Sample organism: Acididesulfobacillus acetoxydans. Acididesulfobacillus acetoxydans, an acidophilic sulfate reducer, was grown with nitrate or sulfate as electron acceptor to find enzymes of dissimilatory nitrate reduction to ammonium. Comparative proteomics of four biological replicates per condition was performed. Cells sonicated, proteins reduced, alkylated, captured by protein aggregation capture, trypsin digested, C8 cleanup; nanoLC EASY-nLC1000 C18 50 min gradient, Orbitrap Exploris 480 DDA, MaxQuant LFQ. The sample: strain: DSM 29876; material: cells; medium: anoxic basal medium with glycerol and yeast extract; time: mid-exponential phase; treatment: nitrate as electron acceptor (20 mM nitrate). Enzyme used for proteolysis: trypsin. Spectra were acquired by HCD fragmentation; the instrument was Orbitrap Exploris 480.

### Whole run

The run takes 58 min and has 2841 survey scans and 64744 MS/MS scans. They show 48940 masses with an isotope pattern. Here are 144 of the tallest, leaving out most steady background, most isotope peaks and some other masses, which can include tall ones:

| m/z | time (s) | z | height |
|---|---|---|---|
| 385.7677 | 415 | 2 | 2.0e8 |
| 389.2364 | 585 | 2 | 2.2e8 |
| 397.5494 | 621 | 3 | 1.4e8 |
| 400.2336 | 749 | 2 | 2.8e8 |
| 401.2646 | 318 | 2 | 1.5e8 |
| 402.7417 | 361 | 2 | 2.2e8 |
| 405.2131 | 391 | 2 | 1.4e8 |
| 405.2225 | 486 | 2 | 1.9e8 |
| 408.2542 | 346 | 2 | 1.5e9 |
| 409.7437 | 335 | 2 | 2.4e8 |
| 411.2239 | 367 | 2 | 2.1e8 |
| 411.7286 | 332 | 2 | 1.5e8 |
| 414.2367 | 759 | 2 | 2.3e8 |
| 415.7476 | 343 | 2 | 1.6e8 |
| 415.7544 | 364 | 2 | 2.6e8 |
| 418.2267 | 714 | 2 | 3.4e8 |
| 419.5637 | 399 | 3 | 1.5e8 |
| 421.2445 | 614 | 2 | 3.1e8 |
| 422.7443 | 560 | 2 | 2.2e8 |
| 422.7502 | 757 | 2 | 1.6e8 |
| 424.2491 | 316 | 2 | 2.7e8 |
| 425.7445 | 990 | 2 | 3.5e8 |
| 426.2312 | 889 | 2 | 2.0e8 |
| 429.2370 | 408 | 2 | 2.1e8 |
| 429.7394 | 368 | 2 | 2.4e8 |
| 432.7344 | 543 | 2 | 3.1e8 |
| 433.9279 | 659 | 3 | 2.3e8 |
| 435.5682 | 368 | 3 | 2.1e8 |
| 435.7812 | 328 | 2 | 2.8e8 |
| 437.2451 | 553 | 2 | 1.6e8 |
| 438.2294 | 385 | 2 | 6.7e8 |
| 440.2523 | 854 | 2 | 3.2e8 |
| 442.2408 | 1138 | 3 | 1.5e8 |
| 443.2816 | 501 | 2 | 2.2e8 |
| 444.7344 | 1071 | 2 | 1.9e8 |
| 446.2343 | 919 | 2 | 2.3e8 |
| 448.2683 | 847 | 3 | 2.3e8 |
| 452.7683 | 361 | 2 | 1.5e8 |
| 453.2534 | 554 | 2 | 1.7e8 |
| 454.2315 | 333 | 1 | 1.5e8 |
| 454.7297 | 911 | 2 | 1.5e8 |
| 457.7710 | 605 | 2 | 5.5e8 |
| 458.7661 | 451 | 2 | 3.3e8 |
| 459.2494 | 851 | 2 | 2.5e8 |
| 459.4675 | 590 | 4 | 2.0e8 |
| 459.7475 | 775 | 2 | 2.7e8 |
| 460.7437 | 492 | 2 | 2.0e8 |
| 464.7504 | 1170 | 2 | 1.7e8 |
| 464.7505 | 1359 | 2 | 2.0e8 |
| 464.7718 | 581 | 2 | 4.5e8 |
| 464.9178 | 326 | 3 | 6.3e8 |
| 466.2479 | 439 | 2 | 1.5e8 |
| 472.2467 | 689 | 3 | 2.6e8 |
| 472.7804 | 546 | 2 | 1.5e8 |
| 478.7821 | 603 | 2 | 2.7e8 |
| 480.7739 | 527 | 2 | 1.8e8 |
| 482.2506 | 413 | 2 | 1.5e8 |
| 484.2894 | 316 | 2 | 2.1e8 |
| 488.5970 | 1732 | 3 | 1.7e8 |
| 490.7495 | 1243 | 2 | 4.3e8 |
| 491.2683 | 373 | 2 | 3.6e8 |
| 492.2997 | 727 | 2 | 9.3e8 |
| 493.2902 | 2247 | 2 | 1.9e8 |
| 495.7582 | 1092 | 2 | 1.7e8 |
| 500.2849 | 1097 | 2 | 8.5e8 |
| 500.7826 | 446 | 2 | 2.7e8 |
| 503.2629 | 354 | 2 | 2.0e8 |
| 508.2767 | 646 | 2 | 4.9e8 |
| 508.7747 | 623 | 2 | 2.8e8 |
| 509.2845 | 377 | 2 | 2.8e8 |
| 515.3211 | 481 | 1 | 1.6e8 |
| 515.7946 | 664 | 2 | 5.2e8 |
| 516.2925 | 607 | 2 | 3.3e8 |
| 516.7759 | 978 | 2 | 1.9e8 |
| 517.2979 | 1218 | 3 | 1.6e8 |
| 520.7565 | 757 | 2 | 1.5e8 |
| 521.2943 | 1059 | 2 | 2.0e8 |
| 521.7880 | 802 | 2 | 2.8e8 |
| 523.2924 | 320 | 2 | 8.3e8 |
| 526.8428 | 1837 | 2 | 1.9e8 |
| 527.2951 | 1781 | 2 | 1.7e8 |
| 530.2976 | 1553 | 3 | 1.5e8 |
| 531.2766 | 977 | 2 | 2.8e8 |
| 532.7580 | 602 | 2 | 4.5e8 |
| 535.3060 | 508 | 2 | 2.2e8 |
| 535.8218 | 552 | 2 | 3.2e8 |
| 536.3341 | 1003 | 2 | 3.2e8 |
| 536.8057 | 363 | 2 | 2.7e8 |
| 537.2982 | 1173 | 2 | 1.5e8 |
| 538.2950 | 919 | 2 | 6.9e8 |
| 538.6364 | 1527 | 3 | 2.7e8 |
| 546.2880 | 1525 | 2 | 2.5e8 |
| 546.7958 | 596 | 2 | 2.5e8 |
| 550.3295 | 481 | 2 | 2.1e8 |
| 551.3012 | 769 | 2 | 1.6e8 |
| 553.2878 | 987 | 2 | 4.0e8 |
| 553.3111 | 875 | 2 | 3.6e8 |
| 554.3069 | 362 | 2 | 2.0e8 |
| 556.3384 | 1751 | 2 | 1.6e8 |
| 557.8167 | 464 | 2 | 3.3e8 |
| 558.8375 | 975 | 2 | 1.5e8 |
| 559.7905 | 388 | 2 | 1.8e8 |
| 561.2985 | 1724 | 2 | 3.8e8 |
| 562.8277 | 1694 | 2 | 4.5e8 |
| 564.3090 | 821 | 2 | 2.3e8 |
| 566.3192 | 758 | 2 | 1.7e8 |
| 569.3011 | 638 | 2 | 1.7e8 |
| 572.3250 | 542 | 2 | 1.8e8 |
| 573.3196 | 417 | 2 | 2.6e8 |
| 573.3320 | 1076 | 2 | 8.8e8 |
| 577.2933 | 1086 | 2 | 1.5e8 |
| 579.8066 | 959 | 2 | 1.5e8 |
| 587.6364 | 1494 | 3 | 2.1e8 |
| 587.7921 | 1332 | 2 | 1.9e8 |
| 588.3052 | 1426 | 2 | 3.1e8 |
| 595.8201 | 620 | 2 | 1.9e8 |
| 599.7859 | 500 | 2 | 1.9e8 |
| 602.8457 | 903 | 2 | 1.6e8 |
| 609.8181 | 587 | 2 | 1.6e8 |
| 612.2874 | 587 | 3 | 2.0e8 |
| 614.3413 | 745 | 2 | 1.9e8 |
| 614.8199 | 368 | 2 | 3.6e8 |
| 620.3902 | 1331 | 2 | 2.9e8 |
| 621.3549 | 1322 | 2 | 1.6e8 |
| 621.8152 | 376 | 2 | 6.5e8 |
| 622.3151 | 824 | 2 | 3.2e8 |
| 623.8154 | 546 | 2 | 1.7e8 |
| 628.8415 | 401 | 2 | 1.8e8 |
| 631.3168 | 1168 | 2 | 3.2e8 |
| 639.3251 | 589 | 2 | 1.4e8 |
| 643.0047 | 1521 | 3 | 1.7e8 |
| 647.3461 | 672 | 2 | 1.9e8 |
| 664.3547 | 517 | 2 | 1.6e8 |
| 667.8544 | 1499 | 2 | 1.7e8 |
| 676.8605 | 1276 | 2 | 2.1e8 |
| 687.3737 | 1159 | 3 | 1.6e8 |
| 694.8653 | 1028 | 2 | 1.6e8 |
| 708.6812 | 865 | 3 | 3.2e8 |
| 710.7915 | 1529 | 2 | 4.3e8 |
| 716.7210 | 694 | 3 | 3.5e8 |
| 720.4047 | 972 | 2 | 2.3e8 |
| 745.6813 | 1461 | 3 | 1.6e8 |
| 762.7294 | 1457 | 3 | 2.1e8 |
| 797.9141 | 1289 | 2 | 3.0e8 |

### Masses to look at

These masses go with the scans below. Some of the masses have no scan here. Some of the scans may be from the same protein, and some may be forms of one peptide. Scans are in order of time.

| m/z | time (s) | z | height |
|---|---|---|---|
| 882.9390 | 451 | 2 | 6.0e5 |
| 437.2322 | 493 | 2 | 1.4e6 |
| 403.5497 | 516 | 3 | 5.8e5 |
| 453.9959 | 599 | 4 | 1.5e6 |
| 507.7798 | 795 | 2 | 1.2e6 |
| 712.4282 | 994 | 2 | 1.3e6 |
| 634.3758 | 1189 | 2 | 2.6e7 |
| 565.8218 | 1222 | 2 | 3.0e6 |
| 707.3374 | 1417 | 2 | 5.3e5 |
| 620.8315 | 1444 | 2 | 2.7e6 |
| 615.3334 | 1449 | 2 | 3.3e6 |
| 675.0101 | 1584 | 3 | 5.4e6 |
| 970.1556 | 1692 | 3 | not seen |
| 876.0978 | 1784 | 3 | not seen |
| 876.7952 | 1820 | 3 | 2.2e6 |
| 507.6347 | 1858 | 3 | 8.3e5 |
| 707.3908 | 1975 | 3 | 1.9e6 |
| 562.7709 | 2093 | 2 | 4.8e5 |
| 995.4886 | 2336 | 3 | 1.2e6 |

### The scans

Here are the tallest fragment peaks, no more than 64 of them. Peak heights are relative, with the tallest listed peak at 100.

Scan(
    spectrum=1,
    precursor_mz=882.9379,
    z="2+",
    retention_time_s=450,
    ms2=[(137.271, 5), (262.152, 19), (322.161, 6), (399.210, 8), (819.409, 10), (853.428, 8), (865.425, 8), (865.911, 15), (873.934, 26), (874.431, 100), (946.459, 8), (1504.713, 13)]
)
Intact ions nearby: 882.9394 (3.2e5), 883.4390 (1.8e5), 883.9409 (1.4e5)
Ranking:
  QNRYKEAQGGIEESR, 60%
Source protein: Glutamate mutase epsilon subunit (glmE, A0A8S0VVH7), if the peptide is right
Assigned peaks: 874.431 p-NH3 2+ | 873.934 p-H2O 2+ | 262.152 y2 | 819.409 b6 | 399.210 b3 | 946.459 y9

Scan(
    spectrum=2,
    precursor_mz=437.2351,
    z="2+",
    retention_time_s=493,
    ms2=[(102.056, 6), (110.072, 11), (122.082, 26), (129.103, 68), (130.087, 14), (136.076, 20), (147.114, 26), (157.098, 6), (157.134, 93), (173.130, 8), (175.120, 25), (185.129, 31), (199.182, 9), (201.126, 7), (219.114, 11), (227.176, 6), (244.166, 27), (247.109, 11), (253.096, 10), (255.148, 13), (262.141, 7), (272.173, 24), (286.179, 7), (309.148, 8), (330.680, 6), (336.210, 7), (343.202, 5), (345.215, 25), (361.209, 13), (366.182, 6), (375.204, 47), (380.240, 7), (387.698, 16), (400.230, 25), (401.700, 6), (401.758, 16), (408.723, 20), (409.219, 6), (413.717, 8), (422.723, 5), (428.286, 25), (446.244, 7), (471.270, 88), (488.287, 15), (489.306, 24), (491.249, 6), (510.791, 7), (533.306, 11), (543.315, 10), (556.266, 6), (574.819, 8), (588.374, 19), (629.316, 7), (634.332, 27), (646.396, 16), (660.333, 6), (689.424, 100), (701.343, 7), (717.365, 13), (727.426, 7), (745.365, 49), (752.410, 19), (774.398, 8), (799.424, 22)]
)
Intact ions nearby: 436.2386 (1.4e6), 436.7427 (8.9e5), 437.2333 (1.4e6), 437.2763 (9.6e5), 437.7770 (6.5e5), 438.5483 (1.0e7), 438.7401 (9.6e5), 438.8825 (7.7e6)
Ranking:
  GVT[-18.0106]YAQPR, 90%
Source protein: Glutamate mutase epsilon subunit (glmE, A0A8S0VVH7)
Assigned peaks: 471.270 y4 | 129.103 a2 | 634.332 y5 | 175.120 y1 | 400.230 y3 | 272.173 y2 | 136.076 Y immonium | 408.723 y7 2+ | 255.148 y2-NH3 | 717.365 y6 | 157.098 b2

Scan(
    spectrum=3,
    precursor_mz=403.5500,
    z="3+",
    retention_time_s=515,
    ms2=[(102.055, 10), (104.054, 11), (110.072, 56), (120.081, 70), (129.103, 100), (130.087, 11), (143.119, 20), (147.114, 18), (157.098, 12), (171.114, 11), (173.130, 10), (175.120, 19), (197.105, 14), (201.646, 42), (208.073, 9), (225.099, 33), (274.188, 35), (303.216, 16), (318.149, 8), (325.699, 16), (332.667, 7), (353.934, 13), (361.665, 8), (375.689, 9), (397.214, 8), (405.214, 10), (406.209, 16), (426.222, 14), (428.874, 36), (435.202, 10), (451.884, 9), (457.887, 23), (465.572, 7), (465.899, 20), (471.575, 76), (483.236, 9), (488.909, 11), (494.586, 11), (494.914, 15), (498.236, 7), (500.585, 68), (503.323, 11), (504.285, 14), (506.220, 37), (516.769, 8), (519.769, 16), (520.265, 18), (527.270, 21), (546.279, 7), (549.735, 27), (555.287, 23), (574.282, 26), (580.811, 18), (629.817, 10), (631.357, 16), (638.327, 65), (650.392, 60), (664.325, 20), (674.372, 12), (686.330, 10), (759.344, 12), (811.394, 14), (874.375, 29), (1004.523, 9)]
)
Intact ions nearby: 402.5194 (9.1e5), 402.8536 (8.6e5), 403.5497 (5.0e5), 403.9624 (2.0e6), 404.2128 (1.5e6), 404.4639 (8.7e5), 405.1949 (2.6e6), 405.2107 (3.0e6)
Ranking:
  VAGGIFHTHNR, 99%
Source protein: Cobalt-precorrin-5B C(1)-methyltransferase (cbiD, A0A8S0WZD1)
Assigned peaks: 120.081 F immonium | 110.072 H immonium | 555.287 y10 2+ | 527.270 y4 | 664.325 y5 | 143.119 a2 | 175.120 y1 | 406.209 y6 2+ | 519.769 y9 2+ | 426.222 y3 | 811.394 y6 | 171.114 b2 | 546.279 y10-H2O 2+ | 332.667 y5 2+

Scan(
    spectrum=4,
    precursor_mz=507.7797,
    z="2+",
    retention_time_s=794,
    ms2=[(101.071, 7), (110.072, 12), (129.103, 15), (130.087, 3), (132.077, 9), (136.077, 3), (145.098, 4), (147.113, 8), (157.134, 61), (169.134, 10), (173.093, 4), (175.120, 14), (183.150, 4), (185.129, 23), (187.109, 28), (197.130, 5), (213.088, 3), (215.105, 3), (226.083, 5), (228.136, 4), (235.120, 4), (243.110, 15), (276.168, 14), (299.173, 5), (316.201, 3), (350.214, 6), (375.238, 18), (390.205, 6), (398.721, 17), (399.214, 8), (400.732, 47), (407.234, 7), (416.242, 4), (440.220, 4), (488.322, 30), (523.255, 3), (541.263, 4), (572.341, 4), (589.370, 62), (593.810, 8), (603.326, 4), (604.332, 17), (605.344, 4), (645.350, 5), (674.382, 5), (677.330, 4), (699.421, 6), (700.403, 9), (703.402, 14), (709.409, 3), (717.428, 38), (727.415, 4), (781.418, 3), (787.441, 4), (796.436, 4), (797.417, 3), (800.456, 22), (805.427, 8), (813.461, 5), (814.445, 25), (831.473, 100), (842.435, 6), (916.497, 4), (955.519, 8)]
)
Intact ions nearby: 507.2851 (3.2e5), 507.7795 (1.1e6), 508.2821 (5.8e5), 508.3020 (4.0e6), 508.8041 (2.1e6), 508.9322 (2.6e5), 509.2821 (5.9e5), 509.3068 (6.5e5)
Ranking:
  DVPVENTIK, 95%
Source protein: Glutamate mutase epsilon subunit (glmE, A0A8S0VVH7)
Assigned peaks: 400.732 y7 2+ | 187.109 a2 | 800.456 y7 | 604.332 y5 | 129.103 y1-H2O | 703.402 y6 | 147.113 y1 | 130.087 y1-NH3 | 215.105 b2
Looks chimeric with: ALNQTLVTR/2 at m/z 508.30, with 175.120 y1 | 185.129 b2 | 276.168 y2 | 299.173 b3 | 375.238 y3 | 488.322 y4 | 589.370 y5 | 717.428 y6 | 831.473 y7

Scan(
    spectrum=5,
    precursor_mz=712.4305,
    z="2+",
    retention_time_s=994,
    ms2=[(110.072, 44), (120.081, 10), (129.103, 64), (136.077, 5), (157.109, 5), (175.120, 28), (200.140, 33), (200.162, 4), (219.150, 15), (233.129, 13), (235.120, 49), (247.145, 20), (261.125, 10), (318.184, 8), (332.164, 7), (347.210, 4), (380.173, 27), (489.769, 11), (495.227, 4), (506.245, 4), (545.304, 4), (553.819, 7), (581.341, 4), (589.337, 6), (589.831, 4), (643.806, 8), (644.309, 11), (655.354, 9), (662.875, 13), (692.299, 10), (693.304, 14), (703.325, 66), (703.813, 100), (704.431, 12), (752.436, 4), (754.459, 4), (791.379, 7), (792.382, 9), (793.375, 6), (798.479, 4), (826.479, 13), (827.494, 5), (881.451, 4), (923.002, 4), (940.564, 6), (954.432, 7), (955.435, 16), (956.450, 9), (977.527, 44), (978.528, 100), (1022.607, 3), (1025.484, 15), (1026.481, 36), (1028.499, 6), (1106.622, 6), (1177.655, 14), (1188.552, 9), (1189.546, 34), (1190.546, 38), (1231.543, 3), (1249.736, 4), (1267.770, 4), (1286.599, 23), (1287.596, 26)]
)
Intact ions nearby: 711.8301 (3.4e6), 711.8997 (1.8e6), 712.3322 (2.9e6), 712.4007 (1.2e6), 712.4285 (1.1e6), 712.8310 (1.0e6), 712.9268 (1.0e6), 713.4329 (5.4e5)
Ranking:
  RVVESVGVPVQVR, 90%
Source protein: Glutamate mutase epsilon subunit (glmE, A0A8S0VVH7)
Assigned peaks: 175.120 y1 | 826.479 b8 | 940.564 y9 | 157.109 y1-H2O | 1249.736 b12 | 754.459 y7 | 581.341 y5-NH3 | 1022.607 b10

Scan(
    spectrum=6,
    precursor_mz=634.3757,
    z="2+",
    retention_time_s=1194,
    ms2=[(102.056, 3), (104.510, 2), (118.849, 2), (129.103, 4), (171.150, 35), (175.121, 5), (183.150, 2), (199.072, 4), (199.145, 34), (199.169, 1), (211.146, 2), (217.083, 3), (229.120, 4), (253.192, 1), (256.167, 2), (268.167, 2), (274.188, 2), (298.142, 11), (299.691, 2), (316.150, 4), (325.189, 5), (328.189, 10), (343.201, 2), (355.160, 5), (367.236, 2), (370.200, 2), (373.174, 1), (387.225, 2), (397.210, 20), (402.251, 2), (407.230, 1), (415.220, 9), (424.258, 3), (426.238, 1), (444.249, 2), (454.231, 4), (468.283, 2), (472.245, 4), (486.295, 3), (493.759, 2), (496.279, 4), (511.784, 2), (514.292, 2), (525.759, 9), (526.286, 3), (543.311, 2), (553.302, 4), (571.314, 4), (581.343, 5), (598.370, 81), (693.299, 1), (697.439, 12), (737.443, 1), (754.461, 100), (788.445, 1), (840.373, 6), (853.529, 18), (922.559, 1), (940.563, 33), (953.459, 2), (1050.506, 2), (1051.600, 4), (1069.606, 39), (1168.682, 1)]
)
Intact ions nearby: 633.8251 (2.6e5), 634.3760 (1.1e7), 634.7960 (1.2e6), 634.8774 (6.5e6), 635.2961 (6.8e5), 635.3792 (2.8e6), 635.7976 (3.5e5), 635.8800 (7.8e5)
Relative to scan 5, the neutral mass is about 156.11 Da lighter. Shared peaks include that scan's y1, y7 and y9.
Ranking:
  VVESVGVPVQVR, 99%
Source protein: Glutamate mutase epsilon subunit (glmE, A0A8S0VVH7)
Assigned peaks: 754.461 y7 | 598.370 y5 | 1069.606 y10 | 171.150 a2 | 199.145 b2 | 940.563 y9 | 397.210 b4-H2O | 853.529 y8 | 697.439 y6 | 298.142 int. VES-H2O | 328.189 b3 | 415.220 b4 | 581.343 y5-NH3 | 175.121 y1 | 325.189 int. PVQ | 571.314 b6 | 229.120 int. VE | 316.150 int. VES | 199.072 int. ES-H2O | 553.302 b6-H2O | 1051.600 y10-H2O | 496.279 b5-H2O | 424.258 int. VPVQ | 217.083 int. ES | 486.295 a5 | 102.056 E immonium | 343.201 int. SVGV | 387.225 a4 | 274.188 y2 | 256.167 int. VGV | 402.251 y3 | 514.292 b5 | 373.174 int. ESVG | 1168.682 y11 | 922.559 y9-H2O
Looks chimeric with: MSPLFDQM[+15.9949]QR/2 at m/z 634.80, with 693.299 y5 | 840.373 y6 | 953.459 y7 | 1050.506 y8

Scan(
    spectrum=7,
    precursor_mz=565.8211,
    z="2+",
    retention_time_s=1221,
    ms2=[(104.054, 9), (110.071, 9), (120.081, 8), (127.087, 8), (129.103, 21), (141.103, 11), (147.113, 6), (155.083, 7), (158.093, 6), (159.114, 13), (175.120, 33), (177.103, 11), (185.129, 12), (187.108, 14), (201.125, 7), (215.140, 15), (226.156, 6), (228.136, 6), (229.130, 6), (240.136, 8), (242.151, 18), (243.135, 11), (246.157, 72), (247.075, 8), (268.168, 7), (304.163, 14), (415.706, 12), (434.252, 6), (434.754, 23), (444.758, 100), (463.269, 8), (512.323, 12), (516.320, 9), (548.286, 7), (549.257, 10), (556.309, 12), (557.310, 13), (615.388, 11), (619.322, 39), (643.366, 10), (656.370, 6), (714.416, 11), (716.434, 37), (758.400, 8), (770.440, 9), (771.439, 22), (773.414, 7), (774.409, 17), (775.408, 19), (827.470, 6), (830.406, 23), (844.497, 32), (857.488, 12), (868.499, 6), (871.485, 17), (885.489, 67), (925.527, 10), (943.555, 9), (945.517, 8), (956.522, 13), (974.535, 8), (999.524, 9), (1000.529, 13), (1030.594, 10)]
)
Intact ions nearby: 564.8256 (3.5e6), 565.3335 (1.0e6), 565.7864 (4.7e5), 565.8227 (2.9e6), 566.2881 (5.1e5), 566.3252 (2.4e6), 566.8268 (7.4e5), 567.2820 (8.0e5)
Ranking:
  LELRPFEAR, 99%
Source protein: Glycoside hydrolase superfamily (DEACI_1039, A0A8S0XAT9)
Assigned peaks: 444.758 y7 2+ | 246.157 y2 | 885.489 b7 | 619.322 y5 | 175.120 y1 | 871.485 y7-NH3 | 215.140 a2 | 956.522 b8 | 1000.529 y8-NH3 | 557.310 p-NH3 2+ | 857.488 a7 | 512.323 b4 | 243.135 b2 | 120.081 F immonium | 758.400 y6-NH3 | 229.130 y2-NH3 | 158.093 y1-NH3
Looks chimeric with: VSVQTVEVIR/2 at m/z 565.33, with 187.108 b2 | 516.320 y4 | 615.388 y5 | 716.434 y6 | 844.497 y7 | 943.555 y8 | 1030.594 y9

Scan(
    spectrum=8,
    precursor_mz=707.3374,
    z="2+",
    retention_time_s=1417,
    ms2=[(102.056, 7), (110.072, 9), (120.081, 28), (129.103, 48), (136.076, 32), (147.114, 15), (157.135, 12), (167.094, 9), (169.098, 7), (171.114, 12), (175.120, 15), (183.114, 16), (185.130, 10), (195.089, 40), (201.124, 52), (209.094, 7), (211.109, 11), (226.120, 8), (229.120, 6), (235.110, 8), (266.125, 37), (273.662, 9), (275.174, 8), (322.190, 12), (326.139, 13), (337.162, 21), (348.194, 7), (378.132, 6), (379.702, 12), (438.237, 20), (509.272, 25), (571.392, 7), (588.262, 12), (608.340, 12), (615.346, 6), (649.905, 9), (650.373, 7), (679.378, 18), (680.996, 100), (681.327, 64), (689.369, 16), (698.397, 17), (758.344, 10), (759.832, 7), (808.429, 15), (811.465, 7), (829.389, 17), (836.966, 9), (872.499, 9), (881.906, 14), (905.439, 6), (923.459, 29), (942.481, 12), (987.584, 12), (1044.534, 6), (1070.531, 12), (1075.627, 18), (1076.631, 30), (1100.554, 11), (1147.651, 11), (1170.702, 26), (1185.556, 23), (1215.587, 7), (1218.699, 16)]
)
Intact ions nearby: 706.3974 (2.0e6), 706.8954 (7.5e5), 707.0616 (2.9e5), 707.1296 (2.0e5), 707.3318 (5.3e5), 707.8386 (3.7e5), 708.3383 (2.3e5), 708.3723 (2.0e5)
Ranking:
  EVDFDEAVAYQK, 99%
Source protein: Glutamate mutase epsilon subunit (glmE, A0A8S0VVH7)
Assigned peaks: 201.124 a2 | 129.103 y1-H2O | 136.076 Y immonium | 923.459 y8 | 120.081 F immonium | 509.272 y4 | 1185.556 y10 | 438.237 y3 | 679.378 y6 | 808.429 y7 | 147.114 y1 | 326.139 b3-H2O | 1070.531 y9 | 608.340 y5 | 211.109 b2-H2O | 275.174 y2 | 102.056 a1 | 229.120 b2 | 905.439 y8-H2O | 378.132 int. DFD

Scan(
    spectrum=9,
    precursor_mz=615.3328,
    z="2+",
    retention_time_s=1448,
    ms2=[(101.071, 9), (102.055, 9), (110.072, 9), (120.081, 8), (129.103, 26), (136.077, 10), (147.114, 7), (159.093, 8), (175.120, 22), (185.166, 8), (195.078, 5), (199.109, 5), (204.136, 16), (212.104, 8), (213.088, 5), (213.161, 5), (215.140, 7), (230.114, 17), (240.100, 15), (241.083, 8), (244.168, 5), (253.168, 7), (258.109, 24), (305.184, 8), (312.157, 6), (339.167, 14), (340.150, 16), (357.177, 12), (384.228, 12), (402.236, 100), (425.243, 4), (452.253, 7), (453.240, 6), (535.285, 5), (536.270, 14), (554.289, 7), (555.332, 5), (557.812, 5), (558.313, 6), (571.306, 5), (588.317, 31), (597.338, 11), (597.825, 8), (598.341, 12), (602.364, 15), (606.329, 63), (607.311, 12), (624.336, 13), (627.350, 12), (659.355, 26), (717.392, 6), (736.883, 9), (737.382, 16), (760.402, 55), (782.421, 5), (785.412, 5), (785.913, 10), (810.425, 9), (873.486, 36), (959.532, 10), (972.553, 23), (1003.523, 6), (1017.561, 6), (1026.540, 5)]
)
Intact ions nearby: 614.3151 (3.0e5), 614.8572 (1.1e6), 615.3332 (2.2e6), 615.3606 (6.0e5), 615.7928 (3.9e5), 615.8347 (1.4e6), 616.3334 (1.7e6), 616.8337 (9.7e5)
Ranking:
  QEVLTAWPTGK, 99%
Source protein: Glutamate mutase epsilon subunit (glmE, A0A8S0VVH7)
Assigned peaks: 402.236 y4 | 606.329 p-H2O 2+ | 760.402 y7 | 873.486 y8 | 588.317 y5 | 129.103 y1-H2O | 659.355 y6 | 258.109 b2 | 972.553 y9 | 230.114 a2 | 204.136 y2 | 340.150 b3-NH3 | 240.100 b2-H2O | 339.167 b3-H2O | 624.336 b6-H2O | 357.177 b3 | 384.228 y4-H2O | 810.425 b7-H2O | 101.071 a1 | 102.055 E immonium | 305.184 y3 | 159.093 W immonium | 185.166 int. VL-CO | 241.083 b2-NH3 | 147.114 y1 | 554.289 b5-NH3 | 452.253 b4-H2O | 215.140 int. LT | 453.240 b4-NH3 | 571.306 b5 | 213.161 int. VL | 199.109 int. PT | 1026.540 b9

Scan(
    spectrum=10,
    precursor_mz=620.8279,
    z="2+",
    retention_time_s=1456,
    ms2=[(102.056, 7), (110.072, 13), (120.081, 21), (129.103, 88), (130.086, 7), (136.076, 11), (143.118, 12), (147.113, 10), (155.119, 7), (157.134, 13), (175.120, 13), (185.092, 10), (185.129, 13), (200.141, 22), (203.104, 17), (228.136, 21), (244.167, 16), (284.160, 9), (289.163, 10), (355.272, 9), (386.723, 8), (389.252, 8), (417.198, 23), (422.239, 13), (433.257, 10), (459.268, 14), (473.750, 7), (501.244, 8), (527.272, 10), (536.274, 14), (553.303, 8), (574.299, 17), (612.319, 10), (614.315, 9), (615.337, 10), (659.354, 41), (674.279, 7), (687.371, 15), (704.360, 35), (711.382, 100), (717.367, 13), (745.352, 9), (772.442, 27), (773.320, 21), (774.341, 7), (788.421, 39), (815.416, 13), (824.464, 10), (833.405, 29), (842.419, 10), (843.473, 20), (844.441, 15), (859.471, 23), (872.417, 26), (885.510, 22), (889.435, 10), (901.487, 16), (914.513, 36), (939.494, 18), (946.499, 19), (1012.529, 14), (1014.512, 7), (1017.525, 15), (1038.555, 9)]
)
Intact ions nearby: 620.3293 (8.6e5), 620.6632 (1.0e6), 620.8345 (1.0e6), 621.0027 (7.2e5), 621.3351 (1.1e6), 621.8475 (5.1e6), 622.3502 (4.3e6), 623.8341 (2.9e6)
Ranking:
  TTVDIPLPDGGR, 90%
Source protein: Cobalt-precorrin-5B C(1)-methyltransferase (cbiD, A0A8S0WZD1)
Assigned peaks: 711.382 y7 | 417.198 b4 | 939.494 y9 | 203.104 b2 | 175.120 y1 | 612.319 p-NH3 2+ | 289.163 y3 | 185.092 b2-H2O | 824.464 y8 | 1038.555 y10 | 284.160 b3-H2O | 501.244 y5
Looks chimeric with: SDDREAVVKATLDAVNR/3 at m/z 620.33, with 459.268 y4 | 574.299 y5 | 674.279 b6 | 859.471 y8 | 872.417 b8

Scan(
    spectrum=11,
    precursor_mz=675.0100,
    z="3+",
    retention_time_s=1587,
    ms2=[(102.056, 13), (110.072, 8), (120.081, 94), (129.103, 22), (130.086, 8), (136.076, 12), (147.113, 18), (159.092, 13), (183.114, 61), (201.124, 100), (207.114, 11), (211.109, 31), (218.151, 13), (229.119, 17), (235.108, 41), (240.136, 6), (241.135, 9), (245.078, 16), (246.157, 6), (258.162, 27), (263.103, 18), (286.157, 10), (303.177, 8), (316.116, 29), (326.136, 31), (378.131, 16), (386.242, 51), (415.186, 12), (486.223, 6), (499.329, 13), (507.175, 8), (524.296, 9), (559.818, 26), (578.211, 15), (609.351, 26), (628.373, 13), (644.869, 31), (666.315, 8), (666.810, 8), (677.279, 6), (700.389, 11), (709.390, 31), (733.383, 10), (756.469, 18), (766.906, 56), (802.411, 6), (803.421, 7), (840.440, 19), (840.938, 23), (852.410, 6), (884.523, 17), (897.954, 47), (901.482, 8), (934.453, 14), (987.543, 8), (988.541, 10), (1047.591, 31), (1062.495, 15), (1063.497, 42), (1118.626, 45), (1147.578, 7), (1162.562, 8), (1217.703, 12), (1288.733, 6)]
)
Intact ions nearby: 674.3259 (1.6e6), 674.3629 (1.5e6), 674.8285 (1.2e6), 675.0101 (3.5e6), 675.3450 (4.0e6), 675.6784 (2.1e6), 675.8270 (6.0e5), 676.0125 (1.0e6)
Relative to scan 8, this peptide measures about 609.35 Da heavier. Shared peaks include that scan's b2 and y1. Moved by the same mass: scan 8's y2 to 884.523 (y8 here), y3 to 1047.591 (y9 here), y4 to 1118.626 (y10 here), y5 to 1217.703 (y11 here), y6 to 1288.733 (y12 here).
Ranking:
  EVDFDEAVAYQKELPAAK, 99%
Source protein: Glutamate mutase epsilon subunit (glmE, A0A8S0VVH7)
Assigned peaks: 201.124 a2 | 120.081 F immonium | 766.906 y14 2+ | 386.242 y4 | 897.954 y16 2+ | 1118.626 y10 | 235.108 int. AY | 1047.591 y9 | 644.869 y12 2+ | 211.109 b2-H2O | 326.136 b3-H2O | 709.390 y13 2+ | 316.116 int. DEA | 609.351 y11 2+ | 559.818 y10 2+ | 840.938 y15 2+ M+1 | 129.103 y1-H2O | 840.440 y15 2+ | 263.103 int. DF | 147.113 y1 | 756.469 y7 | 884.523 y8 | 229.119 b2 | 378.131 int. DFD | 245.078 int. DE | 218.151 y2 | 628.373 y6 | 102.056 a1 | 499.329 y5 | 136.076 Y immonium | 415.186 int. DEAV | 1217.703 y11 | 700.389 y13-H2O 2+ | 207.114 int. AY-CO | 524.296 y9 2+ | 130.086 y1-NH3 | 507.175 int. DFDE | 1288.733 y12 | 240.136 int. PAA

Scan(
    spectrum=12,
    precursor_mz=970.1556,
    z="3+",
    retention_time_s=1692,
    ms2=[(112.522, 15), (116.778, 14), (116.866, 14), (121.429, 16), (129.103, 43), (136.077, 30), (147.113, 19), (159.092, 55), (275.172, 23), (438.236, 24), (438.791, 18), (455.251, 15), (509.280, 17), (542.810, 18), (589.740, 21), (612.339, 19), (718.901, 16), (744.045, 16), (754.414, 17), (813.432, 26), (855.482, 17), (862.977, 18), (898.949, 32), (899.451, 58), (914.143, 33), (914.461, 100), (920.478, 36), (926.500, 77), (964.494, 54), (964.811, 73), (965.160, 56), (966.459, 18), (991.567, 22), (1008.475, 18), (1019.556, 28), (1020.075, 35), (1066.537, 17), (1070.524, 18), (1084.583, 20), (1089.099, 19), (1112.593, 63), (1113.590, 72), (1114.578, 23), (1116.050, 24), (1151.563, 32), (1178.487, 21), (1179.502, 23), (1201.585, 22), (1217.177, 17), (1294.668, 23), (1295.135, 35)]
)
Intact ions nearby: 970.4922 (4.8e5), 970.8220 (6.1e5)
Against scan 8, this peptide measures about 1494.78 Da heavier. Recurring here: scan 8's y1, y2, y3, y4 and y9.
Ranking:
  QRQEVLTAWPTGKEVDFDEAVAYQK, 90%
Source protein: Glutamate mutase epsilon subunit (glmE, A0A8S0VVH7)
Assigned peaks: 926.500 b8 | 1113.590 b9 M+1 | 1112.593 b9 | 899.451 y16 2+ M+1 | 159.092 W immonium | 964.494 p-NH3 3+ | 129.103 y1-H2O | 898.949 y16 2+ | 136.077 Y immonium | 438.236 y3 | 275.172 y2 | 612.339 int. PTGKEV | 147.113 y1 | 1070.524 y9 | 754.414 b6 | 855.482 b7 | 509.280 y4 | 455.251 b8-NH3 2+

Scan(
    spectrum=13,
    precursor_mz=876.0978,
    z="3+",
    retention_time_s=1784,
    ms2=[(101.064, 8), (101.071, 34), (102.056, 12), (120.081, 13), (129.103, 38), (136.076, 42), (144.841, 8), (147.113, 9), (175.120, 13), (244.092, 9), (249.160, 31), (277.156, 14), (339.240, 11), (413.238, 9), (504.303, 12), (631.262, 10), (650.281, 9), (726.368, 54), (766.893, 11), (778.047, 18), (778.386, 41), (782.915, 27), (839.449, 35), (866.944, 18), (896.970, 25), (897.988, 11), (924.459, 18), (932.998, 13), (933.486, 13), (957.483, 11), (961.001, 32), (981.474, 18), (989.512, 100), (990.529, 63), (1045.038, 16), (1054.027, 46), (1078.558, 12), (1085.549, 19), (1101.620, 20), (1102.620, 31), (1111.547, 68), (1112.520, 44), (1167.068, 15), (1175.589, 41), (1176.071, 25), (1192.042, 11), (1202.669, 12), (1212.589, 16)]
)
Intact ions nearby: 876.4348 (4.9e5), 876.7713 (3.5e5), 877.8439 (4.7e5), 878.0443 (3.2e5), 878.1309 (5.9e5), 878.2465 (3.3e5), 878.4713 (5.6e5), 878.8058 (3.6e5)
Ranking:
  YLQDEGGADLLPTTIDSYTRQNR, 99%
Source protein: Glutamate mutase epsilon subunit (glmE, A0A8S0VVH7)
Assigned peaks: 989.512 y18 2+ | 1111.547 y20 2+ | 726.368 y12 2+ | 1054.027 y19 2+ | 136.076 Y immonium | 1175.589 y21 2+ | 839.449 y14 2+ | 101.071 Q immonium | 961.001 y17 2+ | 249.160 a2 | 782.915 y13 2+ | 896.970 y15 2+ | 924.459 y7 | 1045.038 y19-H2O 2+ | 1167.068 y21-NH3 2+ | 277.156 b2 | 175.120 y1 | 102.056 E immonium | 244.092 int. QD

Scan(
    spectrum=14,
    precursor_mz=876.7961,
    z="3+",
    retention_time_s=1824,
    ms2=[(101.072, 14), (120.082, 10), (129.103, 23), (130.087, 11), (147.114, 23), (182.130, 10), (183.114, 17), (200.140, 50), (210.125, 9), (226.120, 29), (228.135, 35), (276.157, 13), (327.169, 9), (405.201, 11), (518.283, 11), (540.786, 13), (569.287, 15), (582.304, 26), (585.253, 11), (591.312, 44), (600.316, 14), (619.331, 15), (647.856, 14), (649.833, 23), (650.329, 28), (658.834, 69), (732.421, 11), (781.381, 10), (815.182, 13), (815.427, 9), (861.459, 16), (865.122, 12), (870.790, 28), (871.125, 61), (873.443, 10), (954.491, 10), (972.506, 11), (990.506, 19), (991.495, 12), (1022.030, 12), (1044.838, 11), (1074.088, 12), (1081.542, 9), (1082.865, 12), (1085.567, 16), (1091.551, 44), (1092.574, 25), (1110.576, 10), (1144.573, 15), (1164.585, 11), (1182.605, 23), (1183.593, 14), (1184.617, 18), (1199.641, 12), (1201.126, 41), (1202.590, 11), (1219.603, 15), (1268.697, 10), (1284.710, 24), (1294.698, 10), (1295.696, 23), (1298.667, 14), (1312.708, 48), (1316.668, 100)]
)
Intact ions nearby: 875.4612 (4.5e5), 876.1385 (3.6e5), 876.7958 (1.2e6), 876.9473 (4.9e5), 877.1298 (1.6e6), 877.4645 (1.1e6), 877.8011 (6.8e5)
Ranking:
  QVLNMLRDQTLPQTEELTLEEK, 99%
Source protein: Glutamate mutase epsilon subunit (glmE, A0A8S0VVH7)
Assigned peaks: 1316.668 y11 | 658.834 y11 2+ | 871.125 p-NH3 3+ | 200.140 a2 | 1312.708 b11 | 1091.551 y9 | 591.312 b10-H2O 2+ | 1201.126 y20 2+ | 228.135 b2 | 226.120 int. PQ | 650.329 y11-NH3 2+ | 870.790 p-H2O 3+ | 1284.710 a11 | 1295.696 b11-NH3 | 649.833 y11-H2O 2+ | 1182.605 b10-NH3 | 129.103 y1-H2O | 147.114 y1 | 990.506 y8 | 861.459 y7 | 619.331 y5 | 1144.573 y19 2+ | 1219.603 y10 | 1298.667 y11-H2O | 600.316 b10 2+ | 647.856 b11-H2O 2+ | 101.072 a1 | 276.157 y2 | 540.786 b9-H2O 2+ | 1199.641 b10 | 1022.030 y17 2+ | 732.421 y6 | 518.283 y4 | 585.253 int. PQTEE | 972.506 y8-H2O | 405.201 y3 | 1202.590 y10-NH3 | 130.087 y1-NH3 | 1294.698 b11-H2O | 327.169 int. PQT | 210.125 b2-H2O | 1081.542 b9-NH3

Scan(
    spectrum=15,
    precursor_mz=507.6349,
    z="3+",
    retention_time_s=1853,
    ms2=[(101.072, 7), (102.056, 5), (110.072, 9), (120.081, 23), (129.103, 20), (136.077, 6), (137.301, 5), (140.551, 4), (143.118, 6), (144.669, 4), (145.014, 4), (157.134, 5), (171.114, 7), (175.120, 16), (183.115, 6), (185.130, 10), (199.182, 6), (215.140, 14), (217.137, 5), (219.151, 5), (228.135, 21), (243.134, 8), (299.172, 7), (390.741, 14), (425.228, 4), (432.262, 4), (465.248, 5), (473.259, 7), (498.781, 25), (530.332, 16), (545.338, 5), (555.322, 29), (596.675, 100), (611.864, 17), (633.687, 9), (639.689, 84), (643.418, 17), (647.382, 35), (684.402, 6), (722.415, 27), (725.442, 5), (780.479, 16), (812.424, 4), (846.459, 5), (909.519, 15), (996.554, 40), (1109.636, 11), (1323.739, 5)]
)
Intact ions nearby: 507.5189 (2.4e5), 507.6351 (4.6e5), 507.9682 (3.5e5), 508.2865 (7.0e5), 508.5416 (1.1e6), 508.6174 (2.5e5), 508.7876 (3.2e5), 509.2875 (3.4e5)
Ranking:
  AGVALISEHIELLR, 99%
Source protein: Glutamate mutase epsilon subunit (glmE, A0A8S0VVH7)
Assigned peaks: 996.554 y8 | 647.382 y11 2+ | 555.322 y9 2+ | 498.781 y8 2+ | 228.135 b3 | 611.864 y10 2+ | 643.418 y5 | 175.120 y1 | 530.332 y4 | 780.479 y6 | 909.519 y7 | 390.741 y6 2+ | 215.140 int. IE-CO | 1109.636 y9 | 185.130 int. AL | 110.072 H immonium | 243.134 int. IE | 171.114 int. VA | 101.072 a2 | 299.172 b4 | 143.118 int. VA-CO | 157.134 int. AL-CO | 102.056 E immonium

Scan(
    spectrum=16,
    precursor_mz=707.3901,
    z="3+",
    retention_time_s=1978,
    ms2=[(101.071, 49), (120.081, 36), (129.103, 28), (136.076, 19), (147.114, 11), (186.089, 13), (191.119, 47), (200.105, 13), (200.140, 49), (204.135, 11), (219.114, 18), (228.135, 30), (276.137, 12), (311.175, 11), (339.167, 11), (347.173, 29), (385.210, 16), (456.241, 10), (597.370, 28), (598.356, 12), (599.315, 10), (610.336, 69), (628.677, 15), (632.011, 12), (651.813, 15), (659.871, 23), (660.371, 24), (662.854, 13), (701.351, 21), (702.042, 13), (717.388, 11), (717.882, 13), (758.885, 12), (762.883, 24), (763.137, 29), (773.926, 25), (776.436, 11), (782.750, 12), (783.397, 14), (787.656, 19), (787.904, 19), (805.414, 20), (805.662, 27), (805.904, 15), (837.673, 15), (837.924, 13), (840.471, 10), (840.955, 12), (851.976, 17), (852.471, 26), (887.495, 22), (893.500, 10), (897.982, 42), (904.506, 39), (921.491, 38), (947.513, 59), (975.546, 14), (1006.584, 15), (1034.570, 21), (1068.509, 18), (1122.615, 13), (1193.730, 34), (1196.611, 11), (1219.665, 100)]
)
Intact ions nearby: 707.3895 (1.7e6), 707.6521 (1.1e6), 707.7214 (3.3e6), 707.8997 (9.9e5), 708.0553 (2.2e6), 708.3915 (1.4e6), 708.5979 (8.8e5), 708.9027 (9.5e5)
Ranking:
  AFQAGVIDVPFAPSRFNVGK, 99%
Source protein: Glutamate mutase epsilon subunit (glmE, A0A8S0VVH7)
Assigned peaks: 1219.665 y11 | 610.336 y11 2+ | 101.071 Q immonium | 191.119 a2 | 904.506 y8 | 120.081 F immonium | 228.135 int. AGV | 347.173 b3 | 129.103 y1-H2O | 852.471 y16 2+ M+1 | 773.926 y14 2+ | 660.371 y12 2+ M+1 | 659.871 y12 2+ | 887.495 y17 2+ | 219.114 b2 | 851.976 y16 2+ | 385.210 int. GVID | 975.546 y9 | 1122.615 y10 | 204.135 y2 | 717.388 y13 2+ | 147.114 y1

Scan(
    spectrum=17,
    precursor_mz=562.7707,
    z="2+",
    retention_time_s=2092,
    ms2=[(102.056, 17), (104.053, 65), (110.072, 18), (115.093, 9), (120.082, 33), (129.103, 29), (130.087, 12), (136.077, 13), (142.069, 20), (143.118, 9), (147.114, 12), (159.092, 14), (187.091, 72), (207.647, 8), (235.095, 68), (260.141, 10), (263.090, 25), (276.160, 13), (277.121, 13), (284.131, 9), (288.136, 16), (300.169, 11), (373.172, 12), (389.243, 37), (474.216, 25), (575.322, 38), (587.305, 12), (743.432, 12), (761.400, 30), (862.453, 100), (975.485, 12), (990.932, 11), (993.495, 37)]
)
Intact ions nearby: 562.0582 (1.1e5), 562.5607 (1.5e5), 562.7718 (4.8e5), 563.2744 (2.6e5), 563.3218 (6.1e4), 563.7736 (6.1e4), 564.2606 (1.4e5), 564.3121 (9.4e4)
Ranking:
  MMTWWLEK, 99%
Source protein: Glycoside hydrolase superfamily (DEACI_1039, A0A8S0XAT9)
Assigned peaks: 862.453 y6 | 235.095 a2 | 104.053 M immonium | 575.322 y4 | 993.495 y7 | 389.243 y3 | 761.400 y5 | 129.103 y1-H2O | 263.090 b2 | 474.216 int. TWW | 102.056 E immonium | 288.136 int. TW | 159.092 W immonium | 276.160 y2 | 147.114 y1 | 975.485 y7-H2O | 587.305 int. TWWL | 130.087 y1-NH3 | 260.141 int. TW-CO

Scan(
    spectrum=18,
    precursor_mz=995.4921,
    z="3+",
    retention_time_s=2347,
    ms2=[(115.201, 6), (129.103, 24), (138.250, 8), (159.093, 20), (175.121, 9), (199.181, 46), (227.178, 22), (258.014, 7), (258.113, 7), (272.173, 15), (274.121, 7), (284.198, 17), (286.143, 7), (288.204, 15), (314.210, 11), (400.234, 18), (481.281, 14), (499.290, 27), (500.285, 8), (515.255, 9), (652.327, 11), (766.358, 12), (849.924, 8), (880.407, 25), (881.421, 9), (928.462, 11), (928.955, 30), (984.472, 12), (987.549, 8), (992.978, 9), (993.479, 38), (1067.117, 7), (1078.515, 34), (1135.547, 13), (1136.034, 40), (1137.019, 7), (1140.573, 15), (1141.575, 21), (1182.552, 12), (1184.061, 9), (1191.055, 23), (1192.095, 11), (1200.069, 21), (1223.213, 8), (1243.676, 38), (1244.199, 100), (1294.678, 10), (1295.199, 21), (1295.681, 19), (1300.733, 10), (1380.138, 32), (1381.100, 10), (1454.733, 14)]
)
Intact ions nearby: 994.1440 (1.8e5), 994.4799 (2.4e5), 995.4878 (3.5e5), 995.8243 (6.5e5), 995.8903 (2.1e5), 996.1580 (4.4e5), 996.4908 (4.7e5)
Ranking:
  IISSWQDGLEGTGWNSLFLNNHDQPR, 99%
Source protein: Glycoside hydrolase superfamily (DEACI_1039, A0A8S0XAT9)
Assigned peaks: 199.181 a2 | 993.479 y8 | 880.407 y7 | 1191.055 y21-NH3 2+ | 227.178 b2 | 1141.575 y9 M+1 | 159.093 W immonium | 400.234 y3 | 1140.573 y9 | 272.173 y2 | 1454.733 y12 | 1135.547 y20 2+ | 984.472 y17-NH3 2+ | 766.358 y6 | 652.327 y5 | 928.462 y16 2+ | 314.210 b3 | 175.121 y1 | 992.978 y17 2+ | 515.255 y4 | 286.143 int. DGL

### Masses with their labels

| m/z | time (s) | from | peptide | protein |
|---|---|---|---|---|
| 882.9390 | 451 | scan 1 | QNRYKEAQGGIEESR (uncertain) | glmE, if the peptide is right |
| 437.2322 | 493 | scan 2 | GVT[-18.0106]YAQPR | glmE |
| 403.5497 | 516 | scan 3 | VAGGIFHTHNR | cbiD |
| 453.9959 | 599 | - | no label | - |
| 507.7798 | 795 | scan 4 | DVPVENTIK | glmE |
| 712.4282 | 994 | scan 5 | RVVESVGVPVQVR | glmE |
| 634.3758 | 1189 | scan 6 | VVESVGVPVQVR | glmE |
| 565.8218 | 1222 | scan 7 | LELRPFEAR | Glycoside hydrolase superfamily (A0A8S0XAT9) |
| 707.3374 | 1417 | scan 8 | EVDFDEAVAYQK | glmE |
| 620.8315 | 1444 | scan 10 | TTVDIPLPDGGR | cbiD |
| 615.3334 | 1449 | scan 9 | QEVLTAWPTGK | glmE |
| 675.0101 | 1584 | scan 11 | EVDFDEAVAYQKELPAAK | glmE |
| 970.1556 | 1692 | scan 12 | QRQEVLTAWPTGKEVDFDEAVAYQK | glmE |
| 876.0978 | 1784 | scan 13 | YLQDEGGADLLPTTIDSYTRQNR | glmE |
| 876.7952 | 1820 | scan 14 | QVLNMLRDQTLPQTEELTLEEK | glmE |
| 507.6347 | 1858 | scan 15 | AGVALISEHIELLR | glmE |
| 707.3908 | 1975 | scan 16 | AFQAGVIDVPFAPSRFNVGK | glmE |
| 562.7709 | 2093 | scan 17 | MMTWWLEK | Glycoside hydrolase superfamily (A0A8S0XAT9) |
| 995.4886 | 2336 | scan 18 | IISSWQDGLEGTGWNSLFLNNHDQPR | Glycoside hydrolase superfamily (A0A8S0XAT9) |

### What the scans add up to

- Scans 2, 4, 5, 6, 8, 9, 11, 12, 13, 14, 15 and 16: 12 peptides of Glutamate mutase epsilon subunit (glmE, A0A8S0VVH7). These scans cover residues 16-46, 59-103, 137-149, 184-192, 349-370 and 398-417 of its 484 residues. Scan 1 may belong here too.
- Scans 3 and 10: 2 peptides of Cobalt-precorrin-5B C(1)-methyltransferase (cbiD, A0A8S0WZD1). These scans cover residues 82-93 and 307-317 of its 418 residues.
- Scans 7, 17 and 18: 3 peptides of Glycoside hydrolase superfamily (DEACI_1039, A0A8S0XAT9). These scans cover residues 187-194, 311-336 and 575-583 of its 591 residues.